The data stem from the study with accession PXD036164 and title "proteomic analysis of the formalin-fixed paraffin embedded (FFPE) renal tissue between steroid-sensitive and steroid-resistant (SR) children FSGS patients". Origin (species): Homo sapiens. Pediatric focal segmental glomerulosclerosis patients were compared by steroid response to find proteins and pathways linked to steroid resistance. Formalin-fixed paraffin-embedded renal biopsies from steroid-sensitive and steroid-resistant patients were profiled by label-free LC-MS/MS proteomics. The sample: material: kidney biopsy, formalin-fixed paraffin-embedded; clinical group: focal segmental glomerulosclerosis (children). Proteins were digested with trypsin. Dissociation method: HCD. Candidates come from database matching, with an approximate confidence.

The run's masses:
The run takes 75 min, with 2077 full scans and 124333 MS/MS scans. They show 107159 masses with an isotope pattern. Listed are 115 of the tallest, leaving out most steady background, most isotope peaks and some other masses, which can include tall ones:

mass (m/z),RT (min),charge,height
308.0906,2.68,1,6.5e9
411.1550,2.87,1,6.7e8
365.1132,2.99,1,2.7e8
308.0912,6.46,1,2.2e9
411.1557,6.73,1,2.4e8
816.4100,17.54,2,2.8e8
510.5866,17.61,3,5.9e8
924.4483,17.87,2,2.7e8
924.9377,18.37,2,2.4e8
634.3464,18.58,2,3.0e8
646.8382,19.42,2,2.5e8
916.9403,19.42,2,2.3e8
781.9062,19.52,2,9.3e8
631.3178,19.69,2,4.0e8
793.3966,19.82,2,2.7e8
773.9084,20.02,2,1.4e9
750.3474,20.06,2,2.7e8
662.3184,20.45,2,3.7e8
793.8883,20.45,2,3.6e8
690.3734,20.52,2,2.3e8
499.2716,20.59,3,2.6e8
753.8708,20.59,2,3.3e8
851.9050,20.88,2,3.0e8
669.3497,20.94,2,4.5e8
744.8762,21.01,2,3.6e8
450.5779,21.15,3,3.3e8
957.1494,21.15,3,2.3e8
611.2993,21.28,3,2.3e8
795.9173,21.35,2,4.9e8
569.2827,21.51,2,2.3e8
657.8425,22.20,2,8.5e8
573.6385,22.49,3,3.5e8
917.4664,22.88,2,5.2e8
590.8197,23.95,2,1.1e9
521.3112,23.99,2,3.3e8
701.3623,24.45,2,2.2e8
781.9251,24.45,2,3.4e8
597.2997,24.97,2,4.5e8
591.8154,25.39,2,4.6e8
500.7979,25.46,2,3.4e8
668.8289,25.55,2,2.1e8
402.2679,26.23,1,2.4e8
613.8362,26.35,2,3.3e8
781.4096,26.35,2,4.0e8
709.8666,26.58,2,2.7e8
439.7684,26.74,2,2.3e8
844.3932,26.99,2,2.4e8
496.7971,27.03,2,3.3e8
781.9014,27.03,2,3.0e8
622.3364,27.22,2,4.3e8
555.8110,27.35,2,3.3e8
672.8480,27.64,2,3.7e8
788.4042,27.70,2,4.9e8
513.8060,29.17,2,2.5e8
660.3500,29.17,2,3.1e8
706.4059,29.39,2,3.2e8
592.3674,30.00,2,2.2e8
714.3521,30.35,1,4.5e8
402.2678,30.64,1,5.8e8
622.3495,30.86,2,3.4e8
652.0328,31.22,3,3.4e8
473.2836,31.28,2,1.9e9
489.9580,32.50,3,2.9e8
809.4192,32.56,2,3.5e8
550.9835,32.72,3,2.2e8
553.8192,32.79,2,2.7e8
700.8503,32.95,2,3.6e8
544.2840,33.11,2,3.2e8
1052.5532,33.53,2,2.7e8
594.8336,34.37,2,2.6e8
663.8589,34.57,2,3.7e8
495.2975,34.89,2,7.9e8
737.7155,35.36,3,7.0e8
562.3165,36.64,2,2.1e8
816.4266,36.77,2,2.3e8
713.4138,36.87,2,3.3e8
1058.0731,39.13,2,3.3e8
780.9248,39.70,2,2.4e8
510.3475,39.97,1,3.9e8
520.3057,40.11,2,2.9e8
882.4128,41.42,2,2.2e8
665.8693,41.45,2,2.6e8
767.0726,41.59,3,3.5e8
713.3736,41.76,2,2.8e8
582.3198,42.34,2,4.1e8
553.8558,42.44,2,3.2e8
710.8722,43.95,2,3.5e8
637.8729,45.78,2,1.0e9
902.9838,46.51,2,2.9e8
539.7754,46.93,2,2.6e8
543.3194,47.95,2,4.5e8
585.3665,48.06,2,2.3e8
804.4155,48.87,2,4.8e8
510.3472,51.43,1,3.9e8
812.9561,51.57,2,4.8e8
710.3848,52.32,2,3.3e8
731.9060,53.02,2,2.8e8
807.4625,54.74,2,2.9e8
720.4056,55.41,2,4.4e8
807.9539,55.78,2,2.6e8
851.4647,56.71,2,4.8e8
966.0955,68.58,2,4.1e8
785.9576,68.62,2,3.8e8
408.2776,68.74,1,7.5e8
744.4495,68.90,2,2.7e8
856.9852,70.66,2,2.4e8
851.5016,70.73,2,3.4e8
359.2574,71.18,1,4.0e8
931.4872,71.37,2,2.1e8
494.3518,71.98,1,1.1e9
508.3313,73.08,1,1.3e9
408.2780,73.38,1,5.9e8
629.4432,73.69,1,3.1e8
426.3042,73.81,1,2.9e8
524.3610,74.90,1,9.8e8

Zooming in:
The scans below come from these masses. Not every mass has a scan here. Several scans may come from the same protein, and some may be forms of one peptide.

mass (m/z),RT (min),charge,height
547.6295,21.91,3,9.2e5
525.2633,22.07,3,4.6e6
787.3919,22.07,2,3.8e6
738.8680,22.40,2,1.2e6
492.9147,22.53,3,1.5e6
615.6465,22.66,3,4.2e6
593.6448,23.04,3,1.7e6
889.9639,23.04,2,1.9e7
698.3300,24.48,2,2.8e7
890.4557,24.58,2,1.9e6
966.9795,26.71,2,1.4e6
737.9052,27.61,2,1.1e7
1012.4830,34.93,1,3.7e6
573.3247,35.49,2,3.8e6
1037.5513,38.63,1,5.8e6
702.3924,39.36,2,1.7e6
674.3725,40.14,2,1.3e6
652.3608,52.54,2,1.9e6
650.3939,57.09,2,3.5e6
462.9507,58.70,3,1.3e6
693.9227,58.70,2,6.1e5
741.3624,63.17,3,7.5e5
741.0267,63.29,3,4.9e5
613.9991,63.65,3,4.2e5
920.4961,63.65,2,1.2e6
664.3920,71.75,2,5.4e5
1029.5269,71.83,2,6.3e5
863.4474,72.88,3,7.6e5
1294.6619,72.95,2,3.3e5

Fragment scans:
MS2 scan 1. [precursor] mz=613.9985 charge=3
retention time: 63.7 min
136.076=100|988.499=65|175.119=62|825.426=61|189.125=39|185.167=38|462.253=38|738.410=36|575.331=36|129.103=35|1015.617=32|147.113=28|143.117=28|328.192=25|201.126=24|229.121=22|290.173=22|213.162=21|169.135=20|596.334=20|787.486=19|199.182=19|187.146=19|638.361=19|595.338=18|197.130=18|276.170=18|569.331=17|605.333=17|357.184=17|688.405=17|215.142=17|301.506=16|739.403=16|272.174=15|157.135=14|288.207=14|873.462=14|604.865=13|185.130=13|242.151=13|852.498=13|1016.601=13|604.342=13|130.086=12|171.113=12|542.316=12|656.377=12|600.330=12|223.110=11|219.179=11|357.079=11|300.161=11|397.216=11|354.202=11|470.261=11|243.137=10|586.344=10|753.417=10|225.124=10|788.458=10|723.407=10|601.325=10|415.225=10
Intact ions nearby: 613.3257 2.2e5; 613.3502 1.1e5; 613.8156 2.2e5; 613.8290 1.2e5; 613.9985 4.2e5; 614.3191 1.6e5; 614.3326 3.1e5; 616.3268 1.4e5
ID: LQDLVSPVYSYLWTR
How sure: confident
Alternatives: nothing close
Source protein: Nondiscriminating glutamyl-tRNA synthetase EARS2, mitochondrial (EARS2, Q5JPH6)
Annotated peaks: {"Y immonium": 136.076, "y(7)": 988.499, "y(1)": 175.119, "y(6)": 825.426, "y(3)": 462.253, "y(4)": 575.331, "b(6)-H2O": 638.361, "y(2)": 276.170, "b(5)": 569.331, "b(3)": 357.184, "b(2)": 242.151, "b(8)": 852.498, "y(3)-NH3^2": 223.110, "b(4)": 470.261, "b(7)": 753.417, "b(2)-NH3": 225.124}

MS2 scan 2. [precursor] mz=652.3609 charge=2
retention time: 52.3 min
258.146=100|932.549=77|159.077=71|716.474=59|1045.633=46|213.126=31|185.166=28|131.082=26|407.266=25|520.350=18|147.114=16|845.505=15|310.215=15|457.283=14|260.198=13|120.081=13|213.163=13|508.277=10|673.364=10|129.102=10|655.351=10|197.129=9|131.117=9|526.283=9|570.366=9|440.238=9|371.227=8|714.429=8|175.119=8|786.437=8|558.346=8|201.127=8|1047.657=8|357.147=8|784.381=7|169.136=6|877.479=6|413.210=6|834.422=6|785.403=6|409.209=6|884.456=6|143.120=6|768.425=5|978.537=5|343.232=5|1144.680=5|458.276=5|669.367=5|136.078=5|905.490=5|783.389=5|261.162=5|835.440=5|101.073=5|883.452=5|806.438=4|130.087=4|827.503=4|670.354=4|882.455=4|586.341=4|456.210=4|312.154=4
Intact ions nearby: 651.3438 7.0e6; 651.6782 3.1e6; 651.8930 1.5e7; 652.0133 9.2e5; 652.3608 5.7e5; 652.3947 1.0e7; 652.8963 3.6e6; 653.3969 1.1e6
ID: [Formyl]-SPLTYGVGVLNR
How sure: doubtful
Alternatives: nothing close
Source protein: Heat shock 70 kDa protein 12A (HSPA12A, O43301) (or a close relative), if the peptide is right
Annotated peaks: {"y(7)": 714.429, "y(1)": 175.119, "y(5)": 558.346, "y(8)": 877.479, "b(4)-H2O": 409.209, "b(9)-H2O": 884.456, "y(9)": 978.537, "Y immonium": 136.078}

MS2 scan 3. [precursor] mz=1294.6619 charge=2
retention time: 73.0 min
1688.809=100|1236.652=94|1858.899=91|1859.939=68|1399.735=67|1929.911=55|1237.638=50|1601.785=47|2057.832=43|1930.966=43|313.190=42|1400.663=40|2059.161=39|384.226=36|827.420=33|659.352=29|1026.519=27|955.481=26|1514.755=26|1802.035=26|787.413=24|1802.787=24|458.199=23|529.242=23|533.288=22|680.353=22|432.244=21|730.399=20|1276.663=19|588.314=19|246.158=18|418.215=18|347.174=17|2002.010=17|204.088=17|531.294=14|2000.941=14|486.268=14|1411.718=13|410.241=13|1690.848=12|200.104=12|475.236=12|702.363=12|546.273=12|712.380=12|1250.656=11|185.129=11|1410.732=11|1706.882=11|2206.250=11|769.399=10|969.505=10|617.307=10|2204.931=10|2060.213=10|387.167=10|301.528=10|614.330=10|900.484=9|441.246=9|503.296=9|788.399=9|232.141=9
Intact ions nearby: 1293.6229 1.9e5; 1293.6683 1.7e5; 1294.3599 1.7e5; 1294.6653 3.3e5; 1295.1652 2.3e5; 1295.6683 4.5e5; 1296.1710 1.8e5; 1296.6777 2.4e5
ID: AIQAFGAAGLSSDYPLAQFFTWAR
How sure: confident
Alternatives: nothing close
Source protein: Acyl-CoA dehydrogenase family member 10 (ACAD10, Q6JQN1)
Annotated peaks: {"y(14)": 1688.809, "y(10)": 1236.652, "y(16)": 1858.899, "y(11)": 1399.735, "y(13)": 1601.785, "b(3)": 313.190, "b(4)": 384.226, "y(6)": 827.420, "b(7)": 659.352, "y(8)": 1026.519, "y(7)": 955.481, "y(12)": 1514.755, "b(9)": 787.413, "y(4)": 533.288, "y(5)": 680.353, "y(3)": 432.244, "b(8)": 730.399, "b(6)": 588.314, "y(2)": 246.158, "internal-QAF": 347.174, "b(5)": 531.294, "internal-PLAQ": 410.241, "internal-QA": 200.104, "b(8)-H2O": 712.380, "b(2)": 185.129, "b(9)-H2O": 769.399, "b(11)-H2O": 969.505, "b(10)": 900.484, "a(5)": 503.296}

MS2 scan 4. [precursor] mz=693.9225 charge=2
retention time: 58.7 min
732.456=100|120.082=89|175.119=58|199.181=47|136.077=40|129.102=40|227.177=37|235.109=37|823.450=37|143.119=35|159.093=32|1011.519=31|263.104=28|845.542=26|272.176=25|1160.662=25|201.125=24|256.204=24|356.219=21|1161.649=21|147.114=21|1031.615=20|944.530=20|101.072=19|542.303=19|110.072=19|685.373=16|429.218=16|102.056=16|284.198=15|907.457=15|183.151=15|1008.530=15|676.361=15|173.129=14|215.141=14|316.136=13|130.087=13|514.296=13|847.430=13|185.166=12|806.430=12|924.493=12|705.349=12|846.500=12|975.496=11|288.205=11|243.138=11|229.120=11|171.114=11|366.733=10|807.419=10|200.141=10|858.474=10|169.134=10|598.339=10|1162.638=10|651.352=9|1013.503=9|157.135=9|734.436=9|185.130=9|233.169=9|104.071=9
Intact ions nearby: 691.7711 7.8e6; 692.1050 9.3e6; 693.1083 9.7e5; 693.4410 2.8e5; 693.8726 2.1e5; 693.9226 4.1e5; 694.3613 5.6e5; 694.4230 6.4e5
ID: LIEWLPLHLPR
How sure: confident
Alternatives: nothing close
Source protein: Acyl-CoA dehydrogenase family member 10 (ACAD10, Q6JQN1)
Annotated peaks: {"y(6)": 732.456, "y(1)": 175.119, "a(2)": 199.181, "b(2)": 227.177, "W immonium": 159.093, "y(7)": 845.542, "y(2)": 272.176, "y(9)": 1160.662, "b(3)": 356.219, "y(8)": 1031.615, "b(4)": 542.303, "H immonium": 110.072, "internal-IEW": 429.218, "E immonium": 102.056, "y(6)^2": 366.733, "b(6)-H2O": 734.436}

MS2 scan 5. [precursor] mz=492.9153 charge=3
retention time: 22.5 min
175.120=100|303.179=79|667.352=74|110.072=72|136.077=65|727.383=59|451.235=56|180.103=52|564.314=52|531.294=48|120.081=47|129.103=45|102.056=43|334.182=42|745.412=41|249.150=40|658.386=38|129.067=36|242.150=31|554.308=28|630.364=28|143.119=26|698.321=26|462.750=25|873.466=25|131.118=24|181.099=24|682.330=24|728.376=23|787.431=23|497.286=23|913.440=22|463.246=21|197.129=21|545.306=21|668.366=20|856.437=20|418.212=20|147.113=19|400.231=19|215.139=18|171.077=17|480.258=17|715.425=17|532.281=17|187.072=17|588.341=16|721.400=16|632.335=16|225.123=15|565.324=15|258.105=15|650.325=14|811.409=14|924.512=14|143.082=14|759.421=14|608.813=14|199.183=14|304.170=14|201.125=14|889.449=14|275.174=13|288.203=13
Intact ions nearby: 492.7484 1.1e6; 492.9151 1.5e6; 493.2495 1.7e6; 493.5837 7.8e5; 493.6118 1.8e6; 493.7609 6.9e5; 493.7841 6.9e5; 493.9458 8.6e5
ID: LM[Oxidation]YEHELEQLR
How sure: confident
Alternatives: nothing close
Source protein: Kinesin-like protein KIF13B (KIF13B, Q9NQT8)
Annotated peaks: {"y(1)": 175.120, "H immonium": 110.072, "Y immonium": 136.077, "E immonium": 102.056, "y(5)": 658.386, "y(7)^2": 462.750, "y(10)^2": 682.330, "y(6)": 787.431, "b(2)-CH4SO": 197.129, "y(4)": 545.306, "y(10)-CH4SO^2": 650.325, "y(9)^2": 608.813, "y(2)": 288.203}
Likely co-fragmented peptide: LQHTLQQVLDQR (3+, m/z 493.61): b(2) 242.150, y(2) 303.179, b(4) 480.258, y(4) 531.294, y(5) 630.364, b(6) 721.400

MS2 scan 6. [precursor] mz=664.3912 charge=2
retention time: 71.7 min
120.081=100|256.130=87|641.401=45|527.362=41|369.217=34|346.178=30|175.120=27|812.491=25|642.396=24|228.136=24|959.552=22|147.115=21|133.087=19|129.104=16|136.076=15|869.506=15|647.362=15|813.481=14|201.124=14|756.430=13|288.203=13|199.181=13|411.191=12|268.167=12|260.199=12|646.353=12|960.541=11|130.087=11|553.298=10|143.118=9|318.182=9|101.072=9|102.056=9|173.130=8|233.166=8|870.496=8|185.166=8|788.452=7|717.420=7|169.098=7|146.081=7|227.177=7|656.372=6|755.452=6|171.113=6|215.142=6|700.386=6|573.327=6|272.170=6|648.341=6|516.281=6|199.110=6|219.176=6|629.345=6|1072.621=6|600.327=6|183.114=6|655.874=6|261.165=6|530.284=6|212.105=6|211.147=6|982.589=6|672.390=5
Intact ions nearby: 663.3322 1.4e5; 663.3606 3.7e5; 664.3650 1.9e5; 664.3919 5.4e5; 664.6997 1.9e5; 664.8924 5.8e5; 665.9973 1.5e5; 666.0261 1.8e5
ID: [Formyl]-GAVLFGLDPAVIK
How sure: fairly confident
Alternatives: nothing close
Source protein: Heat shock 70 kDa protein 12A (HSPA12A, O43301)
Annotated peaks: {"F immonium": 120.081, "b(3)": 256.130, "y(5)": 527.362, "b(4)": 369.217, "y(8)": 812.491, "a(3)": 228.136, "y(9)": 959.552, "y(1)": 147.115, "y(1)-H2O": 129.104, "internal-PAV": 268.167, "y(2)": 260.199, "y(1)-NH3": 130.087, "internal-AV-CO": 143.118, "internal-LFG": 318.182, "internal-PA": 169.098, "parent-NH3^2 iso1": 656.372, "y(7)": 755.452, "internal-AV": 171.113, "b(5)": 516.281, "y(10)": 1072.621, "parent-NH3^2": 655.874}

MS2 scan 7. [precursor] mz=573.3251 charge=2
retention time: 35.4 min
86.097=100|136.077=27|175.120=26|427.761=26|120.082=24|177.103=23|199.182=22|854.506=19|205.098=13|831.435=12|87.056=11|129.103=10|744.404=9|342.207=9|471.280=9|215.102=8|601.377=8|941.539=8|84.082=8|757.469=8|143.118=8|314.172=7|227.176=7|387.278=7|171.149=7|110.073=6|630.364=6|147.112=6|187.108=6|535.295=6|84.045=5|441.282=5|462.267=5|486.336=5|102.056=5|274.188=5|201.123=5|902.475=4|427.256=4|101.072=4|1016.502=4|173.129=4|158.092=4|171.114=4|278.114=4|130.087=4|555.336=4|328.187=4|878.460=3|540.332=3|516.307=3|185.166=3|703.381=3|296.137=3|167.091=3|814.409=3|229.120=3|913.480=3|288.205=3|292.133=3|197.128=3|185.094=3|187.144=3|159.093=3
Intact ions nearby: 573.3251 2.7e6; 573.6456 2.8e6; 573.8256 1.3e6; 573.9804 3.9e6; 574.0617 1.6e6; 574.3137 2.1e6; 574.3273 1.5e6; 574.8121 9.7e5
ID: GFSPK[Formyl]DVLVR
How sure: fairly confident
Alternatives: nothing close
Source protein: Immunoglobulin heavy constant alpha 1 (IGHA1, P01876) (or a close relative)
Annotated peaks: {"L/I immonium": 86.097, "y(1)": 175.120, "y(7)^2": 427.761, "F immonium": 120.082, "a(2)": 177.103, "y(7)": 854.506, "b(2)": 205.098, "y(8)^2": 471.280, "y(5)": 601.377, "y(8)": 941.539, "y(6)": 757.469, "y(3)": 387.278, "y(8)-H2O^2": 462.267, "y(4)": 486.336, "y(2)": 274.188, "internal-DVLV": 427.256, "y(1)-NH3": 158.092, "internal-DVL": 328.187, "b(3)": 292.133, "internal-SP": 185.094}

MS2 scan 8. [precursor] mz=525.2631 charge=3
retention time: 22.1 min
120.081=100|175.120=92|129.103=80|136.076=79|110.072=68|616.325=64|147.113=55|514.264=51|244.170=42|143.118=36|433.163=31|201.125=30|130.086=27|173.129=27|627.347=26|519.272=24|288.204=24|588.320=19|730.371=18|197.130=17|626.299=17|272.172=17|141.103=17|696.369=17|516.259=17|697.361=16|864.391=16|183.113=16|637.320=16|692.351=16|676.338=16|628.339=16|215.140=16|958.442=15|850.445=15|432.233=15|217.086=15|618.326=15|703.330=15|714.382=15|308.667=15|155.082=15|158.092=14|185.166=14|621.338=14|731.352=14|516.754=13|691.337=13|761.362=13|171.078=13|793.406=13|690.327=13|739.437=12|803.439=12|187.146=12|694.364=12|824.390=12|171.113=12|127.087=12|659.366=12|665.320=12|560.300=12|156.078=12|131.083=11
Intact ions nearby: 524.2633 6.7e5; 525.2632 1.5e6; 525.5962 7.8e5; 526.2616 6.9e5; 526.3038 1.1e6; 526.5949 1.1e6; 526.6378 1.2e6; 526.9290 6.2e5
ID: RLEDISEDPSWAR
How sure: confident
Alternatives: nothing close
Source protein: Sodium/glucose cotransporter 2 (SLC5A2, P31639)
Annotated peaks: {"y(1)": 175.120, "y(5)": 616.325, "b(4)": 514.264, "b(5)": 627.347, "y(4)": 519.272, "b(6)-H2O": 696.369, "b(6)-NH3": 697.361, "b(8)": 958.442, "y(3)": 432.233, "b(6)": 714.382, "y(5)^2": 308.667, "y(1)-NH3": 158.092, "y(6)": 731.352, "b(12)-H2O^2": 691.337, "b(2)-NH3^2": 127.087}

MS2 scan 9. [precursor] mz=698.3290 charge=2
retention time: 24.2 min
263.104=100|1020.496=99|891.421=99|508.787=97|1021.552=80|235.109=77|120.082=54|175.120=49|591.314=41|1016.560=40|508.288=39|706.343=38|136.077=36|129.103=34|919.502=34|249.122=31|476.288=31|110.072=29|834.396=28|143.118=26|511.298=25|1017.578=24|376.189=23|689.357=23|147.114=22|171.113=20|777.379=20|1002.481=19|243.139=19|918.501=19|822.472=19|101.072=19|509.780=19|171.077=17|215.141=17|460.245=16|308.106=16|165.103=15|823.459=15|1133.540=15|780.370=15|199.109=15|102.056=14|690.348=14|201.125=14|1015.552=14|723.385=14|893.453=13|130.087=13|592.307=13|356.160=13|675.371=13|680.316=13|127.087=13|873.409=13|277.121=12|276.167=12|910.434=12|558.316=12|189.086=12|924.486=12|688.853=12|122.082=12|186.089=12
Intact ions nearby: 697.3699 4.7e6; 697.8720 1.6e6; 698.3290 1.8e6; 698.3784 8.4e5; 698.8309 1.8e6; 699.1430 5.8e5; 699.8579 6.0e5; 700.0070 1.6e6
ID: DFIEGGADDSITR
How sure: confident
Alternatives: nothing close
Source protein: 2-Hydroxyacid oxidase 2 (HAO2, Q9NYQ3)
Annotated peaks: {"b(2)": 263.104, "y(9)": 891.421, "a(2)": 235.109, "F immonium": 120.082, "y(1)": 175.120, "y(5)": 591.314, "y(6)": 706.343, "y(4)": 476.288, "y(8)": 834.396, "b(3)": 376.189, "y(7)": 777.379, "y(11)": 1133.540, "E immonium": 102.056, "y(9)-H2O": 873.409, "y(2)": 276.167, "internal-GGA": 186.089}

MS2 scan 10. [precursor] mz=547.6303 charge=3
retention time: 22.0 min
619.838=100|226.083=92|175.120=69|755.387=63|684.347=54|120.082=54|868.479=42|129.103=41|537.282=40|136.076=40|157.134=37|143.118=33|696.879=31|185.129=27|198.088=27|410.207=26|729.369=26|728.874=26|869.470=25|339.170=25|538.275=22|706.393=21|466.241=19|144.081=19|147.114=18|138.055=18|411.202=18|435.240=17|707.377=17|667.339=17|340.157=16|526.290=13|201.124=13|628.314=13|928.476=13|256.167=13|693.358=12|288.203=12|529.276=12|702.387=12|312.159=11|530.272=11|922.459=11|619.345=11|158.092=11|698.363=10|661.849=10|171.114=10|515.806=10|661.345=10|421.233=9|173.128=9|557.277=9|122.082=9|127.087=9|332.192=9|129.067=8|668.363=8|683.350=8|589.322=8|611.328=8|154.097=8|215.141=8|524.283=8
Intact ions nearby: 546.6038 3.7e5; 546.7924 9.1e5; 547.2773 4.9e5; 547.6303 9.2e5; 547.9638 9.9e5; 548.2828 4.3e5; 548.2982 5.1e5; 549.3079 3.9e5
ID: ALAM[Oxidation]PGRPESPPVFR
How sure: confident
Alternatives: nothing close
Source protein: KN motif and ankyrin repeat domain-containing protein 2 (KANK2, Q63ZY3)
Annotated peaks: {"y(11)^2": 619.838, "y(1)": 175.120, "y(12)-H2O^2": 684.347, "F immonium": 120.082, "internal-PGRPE": 537.282, "a(2)": 157.134, "y(13)-CH4SO^2": 696.879, "b(2)": 185.129, "y(13)^2 iso1": 729.369, "y(13)^2": 728.874, "parent-CH4SO^3": 526.290, "b(3)": 256.167, "y(12)^2": 693.358, "y(1)-NH3": 158.092, "b(6)": 557.277, "y(11)-NH3^2": 611.328}

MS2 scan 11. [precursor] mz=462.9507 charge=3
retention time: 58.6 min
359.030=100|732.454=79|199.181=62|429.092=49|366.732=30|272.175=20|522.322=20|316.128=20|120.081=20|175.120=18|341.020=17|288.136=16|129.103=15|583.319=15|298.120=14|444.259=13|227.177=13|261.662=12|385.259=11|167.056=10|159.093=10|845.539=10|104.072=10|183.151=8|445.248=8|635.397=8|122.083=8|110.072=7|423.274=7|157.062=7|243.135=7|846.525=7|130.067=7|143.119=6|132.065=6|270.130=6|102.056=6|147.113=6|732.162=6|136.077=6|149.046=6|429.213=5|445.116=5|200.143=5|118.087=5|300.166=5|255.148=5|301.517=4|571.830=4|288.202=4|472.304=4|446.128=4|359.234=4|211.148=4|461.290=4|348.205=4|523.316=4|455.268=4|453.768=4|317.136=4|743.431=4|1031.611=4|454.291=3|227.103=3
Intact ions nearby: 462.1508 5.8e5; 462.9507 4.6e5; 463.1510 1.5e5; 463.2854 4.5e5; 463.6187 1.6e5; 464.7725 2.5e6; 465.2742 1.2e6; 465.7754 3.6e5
The same neutral mass as scan 4, at another charge and at about the same time. Recurring here: scan 4's b(2), y(1), y(2), y(6), y(6)^2, y(7) and y(8).
ID: LIEWLPLHLPR
How sure: confident
Alternatives: nothing close
Source protein: Acyl-CoA dehydrogenase family member 10 (ACAD10, Q6JQN1)
Annotated peaks: {"y(6)": 732.454, "a(2)": 199.181, "y(6)^2": 366.732, "y(2)": 272.175, "y(4)": 522.322, "y(1)": 175.120, "b(2)": 227.177, "y(4)^2": 261.662, "y(3)": 385.259, "W immonium": 159.093, "y(7)": 845.539, "y(5)": 635.397, "H immonium": 110.072, "y(7)^2": 423.274, "E immonium": 102.056, "internal-IEW": 429.213, "y(2)-NH3": 255.148, "y(9)-H2O^2": 571.830, "internal-LPLH": 461.290, "internal-PLH": 348.205, "y(8)": 1031.611}

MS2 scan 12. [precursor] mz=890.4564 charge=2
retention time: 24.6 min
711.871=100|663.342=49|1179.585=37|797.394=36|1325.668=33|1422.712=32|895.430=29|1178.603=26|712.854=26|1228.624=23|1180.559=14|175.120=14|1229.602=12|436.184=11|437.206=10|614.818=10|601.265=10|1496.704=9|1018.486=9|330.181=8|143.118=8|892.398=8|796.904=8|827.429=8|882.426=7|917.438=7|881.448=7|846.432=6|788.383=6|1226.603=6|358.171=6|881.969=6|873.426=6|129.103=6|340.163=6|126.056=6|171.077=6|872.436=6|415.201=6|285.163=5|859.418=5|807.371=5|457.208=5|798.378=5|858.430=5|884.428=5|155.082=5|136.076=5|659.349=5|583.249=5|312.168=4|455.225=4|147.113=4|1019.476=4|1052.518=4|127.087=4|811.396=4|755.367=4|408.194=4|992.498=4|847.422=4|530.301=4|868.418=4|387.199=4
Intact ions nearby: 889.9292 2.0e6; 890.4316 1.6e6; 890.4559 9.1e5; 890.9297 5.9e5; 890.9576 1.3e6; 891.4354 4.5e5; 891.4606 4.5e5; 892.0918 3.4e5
ID: GGVGSPPPLTQ[Deamidated]EEAAAAAR
How sure: confident
Alternatives: nothing close
Source protein: Sodium/glucose cotransporter 2 (SLC5A2, P31639)
Annotated peaks: {"y(14)^2": 711.871, "y(13)^2": 663.342, "y(13)": 1325.668, "y(14)": 1422.712, "y(12)": 1228.624, "y(1)": 175.120, "b(6)-H2O": 437.206, "y(12)^2": 614.818, "y(10)": 1018.486, "a(5)": 330.181, "y(9)": 917.438, "parent-H2O^2": 881.448, "y(8)": 788.383, "b(5)": 358.171, "b(5)-H2O": 340.163, "y(7)": 659.349, "b(6)": 455.225, "y(15)^2": 755.367, "b(11)": 992.498, "y(6)": 530.301}

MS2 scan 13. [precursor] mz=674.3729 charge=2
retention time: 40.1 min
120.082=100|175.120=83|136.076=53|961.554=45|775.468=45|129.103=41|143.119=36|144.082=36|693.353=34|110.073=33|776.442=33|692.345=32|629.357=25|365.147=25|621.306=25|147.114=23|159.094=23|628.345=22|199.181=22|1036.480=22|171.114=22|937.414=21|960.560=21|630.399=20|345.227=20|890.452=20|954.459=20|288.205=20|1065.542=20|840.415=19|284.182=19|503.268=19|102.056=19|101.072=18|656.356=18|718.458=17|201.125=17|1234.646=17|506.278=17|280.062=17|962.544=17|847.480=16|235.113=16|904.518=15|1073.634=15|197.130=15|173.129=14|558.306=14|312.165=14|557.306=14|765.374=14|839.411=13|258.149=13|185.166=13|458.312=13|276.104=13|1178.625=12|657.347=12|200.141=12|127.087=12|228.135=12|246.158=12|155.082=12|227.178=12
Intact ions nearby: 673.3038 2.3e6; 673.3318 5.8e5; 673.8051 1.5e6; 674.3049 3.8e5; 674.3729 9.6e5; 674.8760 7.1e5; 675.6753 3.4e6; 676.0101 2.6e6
ID: IGSEGQ[Deamidated]GFLIAVR
How sure: fairly confident
Alternatives: nothing close
Source protein: Isobutyryl-CoA dehydrogenase, mitochondrial (ACAD8, Q9UKU7)
Annotated peaks: {"F immonium": 120.082, "y(1)": 175.120, "y(9)": 961.554, "a(2)": 143.119, "b(2)": 171.114, "y(3)": 345.227, "E immonium": 102.056, "y(6)": 718.458, "y(12)": 1234.646, "y(8)": 904.518, "b(3)": 258.149, "y(4)": 458.312}

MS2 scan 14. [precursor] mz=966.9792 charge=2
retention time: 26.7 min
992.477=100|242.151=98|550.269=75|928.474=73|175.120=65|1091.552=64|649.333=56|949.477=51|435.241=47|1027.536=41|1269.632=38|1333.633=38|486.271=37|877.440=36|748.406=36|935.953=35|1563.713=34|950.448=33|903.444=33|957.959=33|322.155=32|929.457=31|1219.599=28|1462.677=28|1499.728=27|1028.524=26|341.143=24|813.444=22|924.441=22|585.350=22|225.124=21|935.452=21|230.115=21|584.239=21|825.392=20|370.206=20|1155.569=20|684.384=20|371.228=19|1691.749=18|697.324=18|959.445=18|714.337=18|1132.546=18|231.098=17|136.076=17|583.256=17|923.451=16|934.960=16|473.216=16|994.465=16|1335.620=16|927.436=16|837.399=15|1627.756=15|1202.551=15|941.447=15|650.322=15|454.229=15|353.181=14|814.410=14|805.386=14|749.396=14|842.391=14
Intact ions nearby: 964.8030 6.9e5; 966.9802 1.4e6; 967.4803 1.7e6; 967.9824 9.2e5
ID: LQQTQ[Deamidated]NQVDEVVDIM[Oxidation]R
How sure: confident
Alternatives: nothing close
Source protein: Vesicle-associated membrane protein 3 (VAMP3, Q15836)
Annotated peaks: {"y(8)": 992.477, "b(2)": 242.151, "y(4)": 550.269, "y(8)-CH4SO": 928.474, "y(1)": 175.120, "y(9)": 1091.552, "y(5)": 649.333, "y(3)": 435.241, "y(9)-CH4SO": 1027.536, "y(11)": 1333.633, "y(4)-CH4SO": 486.271, "y(7)": 877.440, "y(6)": 748.406, "y(13)": 1563.713, "parent-H2O^2": 957.959, "y(2)": 322.155, "y(10)": 1219.599, "y(12)": 1462.677, "y(13)-CH4SO": 1499.728, "y(7)-CH4SO": 813.444, "b(8)-NH3": 924.441, "b(2)-NH3": 225.124, "internal-QT": 230.115, "b(3)": 370.206, "b(6)-NH3": 697.324, "b(6)": 714.337, "internal-TQ[Deamidated]": 231.098, "b(8)-H2O": 923.451, "y(14)-H2O^2": 837.399, "y(10)-NH3": 1202.551, "b(4)-NH3": 454.229, "b(3)-NH3": 353.181, "a(7)": 814.410, "b(7)": 842.391}

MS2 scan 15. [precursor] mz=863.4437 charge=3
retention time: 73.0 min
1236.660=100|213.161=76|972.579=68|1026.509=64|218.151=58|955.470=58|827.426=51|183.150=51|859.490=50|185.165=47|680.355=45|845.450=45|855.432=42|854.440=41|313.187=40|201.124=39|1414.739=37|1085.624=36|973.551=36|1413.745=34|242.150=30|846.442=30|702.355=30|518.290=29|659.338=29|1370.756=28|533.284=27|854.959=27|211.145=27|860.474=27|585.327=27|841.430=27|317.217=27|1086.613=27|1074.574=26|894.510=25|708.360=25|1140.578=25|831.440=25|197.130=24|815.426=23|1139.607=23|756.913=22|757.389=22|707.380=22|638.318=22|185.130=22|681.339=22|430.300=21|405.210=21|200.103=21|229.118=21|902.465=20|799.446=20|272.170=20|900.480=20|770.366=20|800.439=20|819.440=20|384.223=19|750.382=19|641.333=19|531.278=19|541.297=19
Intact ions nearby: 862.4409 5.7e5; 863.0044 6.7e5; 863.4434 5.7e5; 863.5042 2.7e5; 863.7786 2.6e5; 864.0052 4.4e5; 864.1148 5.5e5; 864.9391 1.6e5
The same neutral mass as scan 3, in a different charge state and at about the same time. Shared peaks include scan 3's b(4), b(10), y(4), y(5), y(6), y(7), y(8) and y(10).
ID: AIQAFGAAGLSSDYPLAQFFTWAR
How sure: confident
Alternatives: nothing close
Source protein: Acyl-CoA dehydrogenase family member 10 (ACAD10, Q6JQN1)
Annotated peaks: {"y(10)": 1236.660, "y(8)": 1026.509, "y(7)": 955.470, "y(6)": 827.426, "y(5)": 680.355, "b(3)": 313.187, "internal-AGL": 242.150, "y(4)": 533.284, "b(12)": 1074.574, "y(9)": 1139.607, "b(2)": 185.130, "y(6)-H2O^2": 405.210, "internal-GAA": 200.103, "b(10)": 900.480, "b(4)": 384.223, "b(7)-H2O": 641.333}

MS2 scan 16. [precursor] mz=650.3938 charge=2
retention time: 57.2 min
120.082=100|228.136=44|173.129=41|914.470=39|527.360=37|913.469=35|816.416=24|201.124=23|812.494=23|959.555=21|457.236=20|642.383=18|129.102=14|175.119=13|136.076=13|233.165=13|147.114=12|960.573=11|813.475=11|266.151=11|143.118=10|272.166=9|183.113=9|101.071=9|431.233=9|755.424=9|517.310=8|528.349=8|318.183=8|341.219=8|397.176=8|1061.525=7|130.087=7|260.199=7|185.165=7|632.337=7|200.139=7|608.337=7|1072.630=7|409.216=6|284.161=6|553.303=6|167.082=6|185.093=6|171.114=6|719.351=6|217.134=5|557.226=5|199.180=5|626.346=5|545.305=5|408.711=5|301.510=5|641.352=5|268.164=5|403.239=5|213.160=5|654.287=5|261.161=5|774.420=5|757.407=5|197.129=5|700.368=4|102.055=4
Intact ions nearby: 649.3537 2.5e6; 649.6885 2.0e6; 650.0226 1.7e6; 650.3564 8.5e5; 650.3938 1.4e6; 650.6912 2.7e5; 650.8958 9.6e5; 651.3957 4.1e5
Against scan 6, this peptide measures about 27.99 Da lighter. The peaks in common include that scan's y(1), y(2), y(5), y(8), y(9) and y(10). Shifted by that mass: scan 6's b(3) to 228.136, b(4) to 341.219.
ID: GAVLFGLDPAVIK
How sure: confident
Alternatives: nothing close
Source protein: Heat shock 70 kDa protein 12A (HSPA12A, O43301)
Annotated peaks: {"F immonium": 120.082, "b(3)": 228.136, "y(5)": 527.360, "y(8)": 812.494, "y(9)": 959.555, "y(6)": 642.383, "y(1)-H2O": 129.102, "y(1)": 147.114, "a(2)": 101.071, "internal-LFG": 318.183, "b(4)": 341.219, "y(1)-NH3": 130.087, "y(2)": 260.199, "a(3)": 200.139, "y(10)": 1072.630, "b(6)": 545.305}

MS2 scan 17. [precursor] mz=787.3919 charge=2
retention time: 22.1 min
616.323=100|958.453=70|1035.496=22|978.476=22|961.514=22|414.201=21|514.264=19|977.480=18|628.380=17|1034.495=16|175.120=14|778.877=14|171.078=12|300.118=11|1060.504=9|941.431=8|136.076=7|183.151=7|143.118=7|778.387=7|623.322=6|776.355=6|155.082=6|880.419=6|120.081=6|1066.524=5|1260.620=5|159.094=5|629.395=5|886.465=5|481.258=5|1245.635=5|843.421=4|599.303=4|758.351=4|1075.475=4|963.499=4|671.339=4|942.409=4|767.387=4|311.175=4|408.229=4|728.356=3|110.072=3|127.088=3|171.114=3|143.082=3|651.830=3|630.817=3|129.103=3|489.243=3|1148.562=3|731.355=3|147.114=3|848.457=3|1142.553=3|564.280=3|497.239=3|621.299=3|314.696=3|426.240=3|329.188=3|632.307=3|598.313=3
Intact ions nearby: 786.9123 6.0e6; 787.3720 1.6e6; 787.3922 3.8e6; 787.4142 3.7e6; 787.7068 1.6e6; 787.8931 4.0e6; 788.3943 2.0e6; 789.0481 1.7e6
The same neutral mass as scan 8, at another charge and at about the same time. Shared peaks include that scan's b(4), b(8), y(1), y(5) and y(6).
ID: RLEDISEDPSWAR
How sure: fairly confident
Alternatives: nothing close
Source protein: Sodium/glucose cotransporter 2 (SLC5A2, P31639)
Annotated peaks: {"y(5)": 616.323, "b(8)": 958.453, "b(4)": 514.264, "y(1)": 175.120, "parent-NH3^2": 778.877, "internal-DPS": 300.118, "y(9)": 1060.504, "b(8)-NH3": 941.431, "parent-H2O^2": 778.387, "W immonium": 159.094, "b(7)": 843.421, "y(5)-NH3": 599.303, "y(6)": 731.355, "b(10)": 1142.553, "b(4)-NH3": 497.239, "y(5)-H2O": 598.313}

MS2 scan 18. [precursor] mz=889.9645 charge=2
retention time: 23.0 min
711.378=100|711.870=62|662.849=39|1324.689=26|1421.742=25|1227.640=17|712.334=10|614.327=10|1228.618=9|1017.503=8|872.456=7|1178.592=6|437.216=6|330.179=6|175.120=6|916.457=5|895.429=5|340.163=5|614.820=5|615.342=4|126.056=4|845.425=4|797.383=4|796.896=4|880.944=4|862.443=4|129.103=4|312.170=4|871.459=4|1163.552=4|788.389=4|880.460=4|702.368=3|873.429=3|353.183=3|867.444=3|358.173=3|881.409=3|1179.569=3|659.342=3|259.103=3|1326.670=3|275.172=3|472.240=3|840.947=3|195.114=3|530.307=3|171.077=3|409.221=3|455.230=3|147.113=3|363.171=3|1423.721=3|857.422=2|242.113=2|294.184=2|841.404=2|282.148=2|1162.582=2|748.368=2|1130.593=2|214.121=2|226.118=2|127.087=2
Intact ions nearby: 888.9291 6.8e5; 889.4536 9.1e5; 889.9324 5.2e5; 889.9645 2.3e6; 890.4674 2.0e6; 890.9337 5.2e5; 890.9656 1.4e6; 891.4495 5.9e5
Compared with scan 12, the neutral mass is about 0.98 Da lighter. Recurring here: scan 12's b(5), b(6), y(1), y(6), y(7) and y(8). Moved by the same mass, divided by the ion's charge: that scan's y(9) to 916.457, y(10) to 1017.503, y(12) to 1227.640, y(12)^2 to 614.327, y(13) to 1324.689.
ID: GGVGSPPPLTQEEAAAAAR
How sure: confident
Alternatives: nothing close
Source protein: Sodium/glucose cotransporter 2 (SLC5A2, P31639)
Annotated peaks: {"y(14)^2": 711.378, "y(13)^2": 662.849, "y(13)": 1324.689, "y(14)": 1421.742, "y(12)": 1227.640, "y(12)^2": 614.327, "y(10)": 1017.503, "b(6)-H2O": 437.216, "a(5)": 330.179, "y(1)": 175.120, "y(9)": 916.457, "b(5)-H2O": 340.163, "parent-H2O^2": 880.944, "y(8)": 788.389, "y(14)-H2O^2": 702.368, "b(5)": 358.173, "y(7)": 659.342, "internal-LTQE": 472.240, "internal-PP": 195.114, "y(6)": 530.307, "b(6)": 455.230, "internal-GSP": 242.113, "internal-SPP": 282.148, "y(11)": 1130.593, "b(3)": 214.121}

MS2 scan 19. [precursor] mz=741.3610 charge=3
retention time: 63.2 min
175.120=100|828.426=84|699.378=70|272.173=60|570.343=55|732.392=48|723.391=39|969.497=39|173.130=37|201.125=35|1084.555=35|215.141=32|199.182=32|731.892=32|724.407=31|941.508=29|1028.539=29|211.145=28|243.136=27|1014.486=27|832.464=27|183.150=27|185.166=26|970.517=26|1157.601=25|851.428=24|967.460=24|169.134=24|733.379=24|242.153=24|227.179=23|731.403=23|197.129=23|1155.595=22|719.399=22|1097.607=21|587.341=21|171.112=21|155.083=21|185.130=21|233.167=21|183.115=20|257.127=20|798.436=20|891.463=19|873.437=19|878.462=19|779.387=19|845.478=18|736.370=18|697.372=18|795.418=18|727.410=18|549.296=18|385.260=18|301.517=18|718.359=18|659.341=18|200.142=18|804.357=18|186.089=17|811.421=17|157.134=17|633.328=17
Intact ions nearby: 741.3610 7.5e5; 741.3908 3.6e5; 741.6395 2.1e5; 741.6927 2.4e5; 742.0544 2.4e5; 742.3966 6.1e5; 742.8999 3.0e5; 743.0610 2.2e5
ID: GLENM[Oxidation]GADFLESLEEGQLPR with an M+1 precursor
How sure: confident
Alternatives: nothing close
Source protein: Sodium/nucleoside cotransporter 1 (SLC28A1, O00337)
Annotated peaks: {"y(1)": 175.120, "y(7)": 828.426, "y(6)": 699.378, "y(2)": 272.173, "y(5)": 570.343, "y(8)": 941.508, "y(9)": 1028.539, "y(10)": 1157.601, "b(2)": 171.112, "y(3)": 385.260}

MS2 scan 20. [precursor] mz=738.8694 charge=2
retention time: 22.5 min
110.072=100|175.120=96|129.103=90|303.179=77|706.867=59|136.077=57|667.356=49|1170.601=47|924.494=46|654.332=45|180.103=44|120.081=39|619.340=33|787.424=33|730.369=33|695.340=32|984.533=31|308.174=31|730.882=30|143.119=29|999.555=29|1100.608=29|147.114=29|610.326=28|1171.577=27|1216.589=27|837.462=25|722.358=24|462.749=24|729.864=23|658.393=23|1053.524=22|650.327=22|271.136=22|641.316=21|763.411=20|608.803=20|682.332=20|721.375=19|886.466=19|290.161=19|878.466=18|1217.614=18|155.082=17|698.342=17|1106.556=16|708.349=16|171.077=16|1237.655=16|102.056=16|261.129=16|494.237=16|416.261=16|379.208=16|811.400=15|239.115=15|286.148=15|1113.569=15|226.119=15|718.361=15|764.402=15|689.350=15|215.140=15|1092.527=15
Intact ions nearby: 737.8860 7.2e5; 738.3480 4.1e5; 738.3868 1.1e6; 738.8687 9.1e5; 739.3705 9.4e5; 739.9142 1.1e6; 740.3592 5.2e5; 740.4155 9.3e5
Same neutral mass as scan 5, in a different charge state and at about the same time. Recurring here: scan 5's y(1), y(5), y(6), y(7)^2, y(9)^2 and y(10)^2.
ID: LM[Oxidation]YEHELEQLR
How sure: confident
Alternatives: nothing close
Source protein: Kinesin-like protein KIF13B (KIF13B, Q9NQT8)
Annotated peaks: {"H immonium": 110.072, "y(1)": 175.120, "parent-CH4SO^2": 706.867, "Y immonium": 136.077, "y(7)": 924.494, "y(6)": 787.424, "parent-H2O^2 iso1": 730.369, "y(9)": 1216.589, "y(7)^2": 462.749, "parent-H2O^2": 729.864, "y(5)": 658.393, "y(8)": 1053.524, "y(9)^2": 608.803, "y(10)^2": 682.332, "E immonium": 102.056, "b(2)": 261.129, "y(3)": 416.261}

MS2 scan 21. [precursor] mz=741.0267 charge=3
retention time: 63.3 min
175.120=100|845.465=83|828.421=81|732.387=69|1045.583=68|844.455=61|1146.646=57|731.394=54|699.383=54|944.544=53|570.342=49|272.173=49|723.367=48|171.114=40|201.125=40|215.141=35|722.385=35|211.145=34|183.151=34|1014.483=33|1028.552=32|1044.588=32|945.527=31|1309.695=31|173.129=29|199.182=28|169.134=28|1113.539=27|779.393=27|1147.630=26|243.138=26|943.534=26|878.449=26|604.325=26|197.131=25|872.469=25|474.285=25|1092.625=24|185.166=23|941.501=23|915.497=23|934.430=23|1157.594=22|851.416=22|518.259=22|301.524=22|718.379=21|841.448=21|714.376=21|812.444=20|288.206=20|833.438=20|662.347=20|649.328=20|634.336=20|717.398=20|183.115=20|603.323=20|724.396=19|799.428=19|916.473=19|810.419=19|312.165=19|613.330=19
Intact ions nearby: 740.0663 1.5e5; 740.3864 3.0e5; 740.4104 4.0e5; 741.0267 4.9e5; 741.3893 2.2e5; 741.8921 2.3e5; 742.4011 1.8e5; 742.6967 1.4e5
ID: GLENM[Oxidation]GADFLESLEEGQLPR
How sure: fairly confident
Alternatives: nothing close
Source protein: Sodium/nucleoside cotransporter 1 (SLC28A1, O00337)
Annotated peaks: {"y(1)": 175.120, "y(7)": 828.421, "y(6)": 699.383, "y(5)": 570.342, "y(2)": 272.173, "b(2)": 171.114, "y(9)": 1028.552, "y(8)": 941.501, "y(10)": 1157.594, "y(7)-H2O": 810.419}

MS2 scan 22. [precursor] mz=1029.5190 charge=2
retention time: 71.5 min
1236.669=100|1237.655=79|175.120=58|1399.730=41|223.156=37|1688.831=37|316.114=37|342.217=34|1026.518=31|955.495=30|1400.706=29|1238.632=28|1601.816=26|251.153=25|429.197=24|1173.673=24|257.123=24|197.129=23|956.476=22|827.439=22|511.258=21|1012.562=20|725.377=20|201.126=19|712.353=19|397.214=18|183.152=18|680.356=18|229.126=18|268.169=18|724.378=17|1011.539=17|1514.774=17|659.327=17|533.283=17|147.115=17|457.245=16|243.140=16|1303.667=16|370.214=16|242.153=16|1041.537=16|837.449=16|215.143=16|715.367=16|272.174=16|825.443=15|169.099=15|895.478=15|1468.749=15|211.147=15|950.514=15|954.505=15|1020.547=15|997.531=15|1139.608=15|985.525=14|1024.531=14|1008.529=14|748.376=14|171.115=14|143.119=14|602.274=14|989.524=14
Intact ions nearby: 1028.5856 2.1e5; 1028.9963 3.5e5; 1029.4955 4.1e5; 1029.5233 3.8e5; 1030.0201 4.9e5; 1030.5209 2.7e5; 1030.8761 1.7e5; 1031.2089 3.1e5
Against scan 3, the neutral mass is about 530.29 Da lighter. Recurring here: that scan's y(6), y(7), y(8), y(10), y(11), y(12), y(13) and y(14). Shifted by that mass: that scan's b(9) to 257.123 (b(4) here).
ID: GAAGLSSDYPLAQFFTWAR
How sure: confident
Alternatives: nothing close
Source protein: Acyl-CoA dehydrogenase family member 10 (ACAD10, Q6JQN1)
Annotated peaks: {"y(10)": 1236.669, "y(1)": 175.120, "y(11)": 1399.730, "y(14)": 1688.831, "a(5)": 342.217, "y(8)": 1026.518, "y(7)": 955.495, "y(13)": 1601.816, "b(4)": 257.123, "y(17)-H2O^2": 956.476, "y(6)": 827.439, "y(5)": 680.356, "y(2)-NH3": 229.126, "y(12)": 1514.774, "y(4)": 533.283, "b(6)": 457.245, "b(5)": 370.214, "internal-AGL": 242.153, "y(9)": 1139.608, "y(8)-H2O": 1008.529}

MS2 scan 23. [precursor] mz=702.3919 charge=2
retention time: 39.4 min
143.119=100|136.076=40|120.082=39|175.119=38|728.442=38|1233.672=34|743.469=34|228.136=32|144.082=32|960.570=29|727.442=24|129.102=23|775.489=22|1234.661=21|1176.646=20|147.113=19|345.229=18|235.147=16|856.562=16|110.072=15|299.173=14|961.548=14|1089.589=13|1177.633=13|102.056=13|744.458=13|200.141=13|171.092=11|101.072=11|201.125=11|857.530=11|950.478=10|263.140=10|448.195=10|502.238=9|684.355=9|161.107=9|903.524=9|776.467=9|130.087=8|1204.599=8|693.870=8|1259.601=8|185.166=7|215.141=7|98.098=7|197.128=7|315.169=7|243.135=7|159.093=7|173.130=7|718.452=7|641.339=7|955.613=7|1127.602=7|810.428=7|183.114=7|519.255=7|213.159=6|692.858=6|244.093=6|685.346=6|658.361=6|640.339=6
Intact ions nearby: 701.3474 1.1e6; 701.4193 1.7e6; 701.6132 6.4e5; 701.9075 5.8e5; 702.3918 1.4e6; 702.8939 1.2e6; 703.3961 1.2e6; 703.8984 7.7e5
Compared with scan 13, this peptide measures about 56.04 Da heavier. The peaks in common include that scan's y(1), y(3) and y(6). Shifted by that mass: scan 13's y(8) to 960.570 (y(9) here).
ID: [Carbamidomethyl]-IGSEGQGFLIAVR
How sure: fairly confident
Alternatives: nothing close
Source protein: Isobutyryl-CoA dehydrogenase, mitochondrial (ACAD8, Q9UKU7)
Annotated peaks: {"a(1)": 143.119, "F immonium": 120.082, "y(1)": 175.119, "y(12)": 1233.672, "b(2)": 228.136, "y(9)": 960.570, "y(7)": 775.489, "y(11)": 1176.646, "y(3)": 345.229, "E immonium": 102.056, "a(2)": 200.141, "Q immonium": 101.072, "parent-NH3^2": 693.870, "b(3)": 315.169, "y(6)": 718.452}

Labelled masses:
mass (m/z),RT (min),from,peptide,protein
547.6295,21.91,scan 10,ALAM[Oxidation]PGRPESPPVFR,KANK2
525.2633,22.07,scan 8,RLEDISEDPSWAR,SLC5A2
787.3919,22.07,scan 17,RLEDISEDPSWAR,SLC5A2
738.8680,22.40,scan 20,LM[Oxidation]YEHELEQLR,KIF13B
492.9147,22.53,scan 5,LM[Oxidation]YEHELEQLR,KIF13B
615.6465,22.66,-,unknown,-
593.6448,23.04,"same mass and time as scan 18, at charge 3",GGVGSPPPLTQEEAAAAAR,SLC5A2
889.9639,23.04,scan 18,GGVGSPPPLTQEEAAAAAR,SLC5A2
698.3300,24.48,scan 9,DFIEGGADDSITR,HAO2
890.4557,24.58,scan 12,GGVGSPPPLTQ[Deamidated]EEAAAAAR,SLC5A2
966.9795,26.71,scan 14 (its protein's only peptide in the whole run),LQQTQ[Deamidated]NQVDEVVDIM[Oxidation]R,VAMP3 (rests on one peptide)
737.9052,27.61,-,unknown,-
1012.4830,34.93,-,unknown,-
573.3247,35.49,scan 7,GFSPK[Formyl]DVLVR,IGHA1 (or a close relative)
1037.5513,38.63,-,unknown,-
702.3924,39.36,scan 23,[Carbamidomethyl]-IGSEGQGFLIAVR,ACAD8
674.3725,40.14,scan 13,IGSEGQ[Deamidated]GFLIAVR,ACAD8
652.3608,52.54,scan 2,[Formyl]-SPLTYGVGVLNR (only a guess),"HSPA12A (or a close relative), if the peptide is right"
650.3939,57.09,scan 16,GAVLFGLDPAVIK,HSPA12A
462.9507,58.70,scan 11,LIEWLPLHLPR,ACAD10
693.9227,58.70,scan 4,LIEWLPLHLPR,ACAD10
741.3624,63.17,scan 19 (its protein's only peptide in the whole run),GLENM[Oxidation]GADFLESLEEGQLPR with an M+1 precursor,SLC28A1 (rests on one peptide)
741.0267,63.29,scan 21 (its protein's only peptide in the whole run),GLENM[Oxidation]GADFLESLEEGQLPR,SLC28A1 (rests on one peptide)
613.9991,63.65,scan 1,LQDLVSPVYSYLWTR,EARS2
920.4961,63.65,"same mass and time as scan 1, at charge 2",LQDLVSPVYSYLWTR,EARS2
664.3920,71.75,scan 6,[Formyl]-GAVLFGLDPAVIK,HSPA12A
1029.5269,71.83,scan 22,GAAGLSSDYPLAQFFTWAR,ACAD10
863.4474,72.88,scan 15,AIQAFGAAGLSSDYPLAQFFTWAR,ACAD10
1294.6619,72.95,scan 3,AIQAFGAAGLSSDYPLAQFFTWAR,ACAD10

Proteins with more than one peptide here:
- Scans 3, 4, 11, 15 and 22: 3 peptides of Acyl-CoA dehydrogenase family member 10 (ACAD10, Q6JQN1). These scans cover residues 443-453 and 1011-1034 of its 1059 residues.
- Scans 8, 12, 17 and 18: 2 peptides of Sodium/glucose cotransporter 2 (SLC5A2, P31639). These scans cover residues 620-651 of its 672 residues.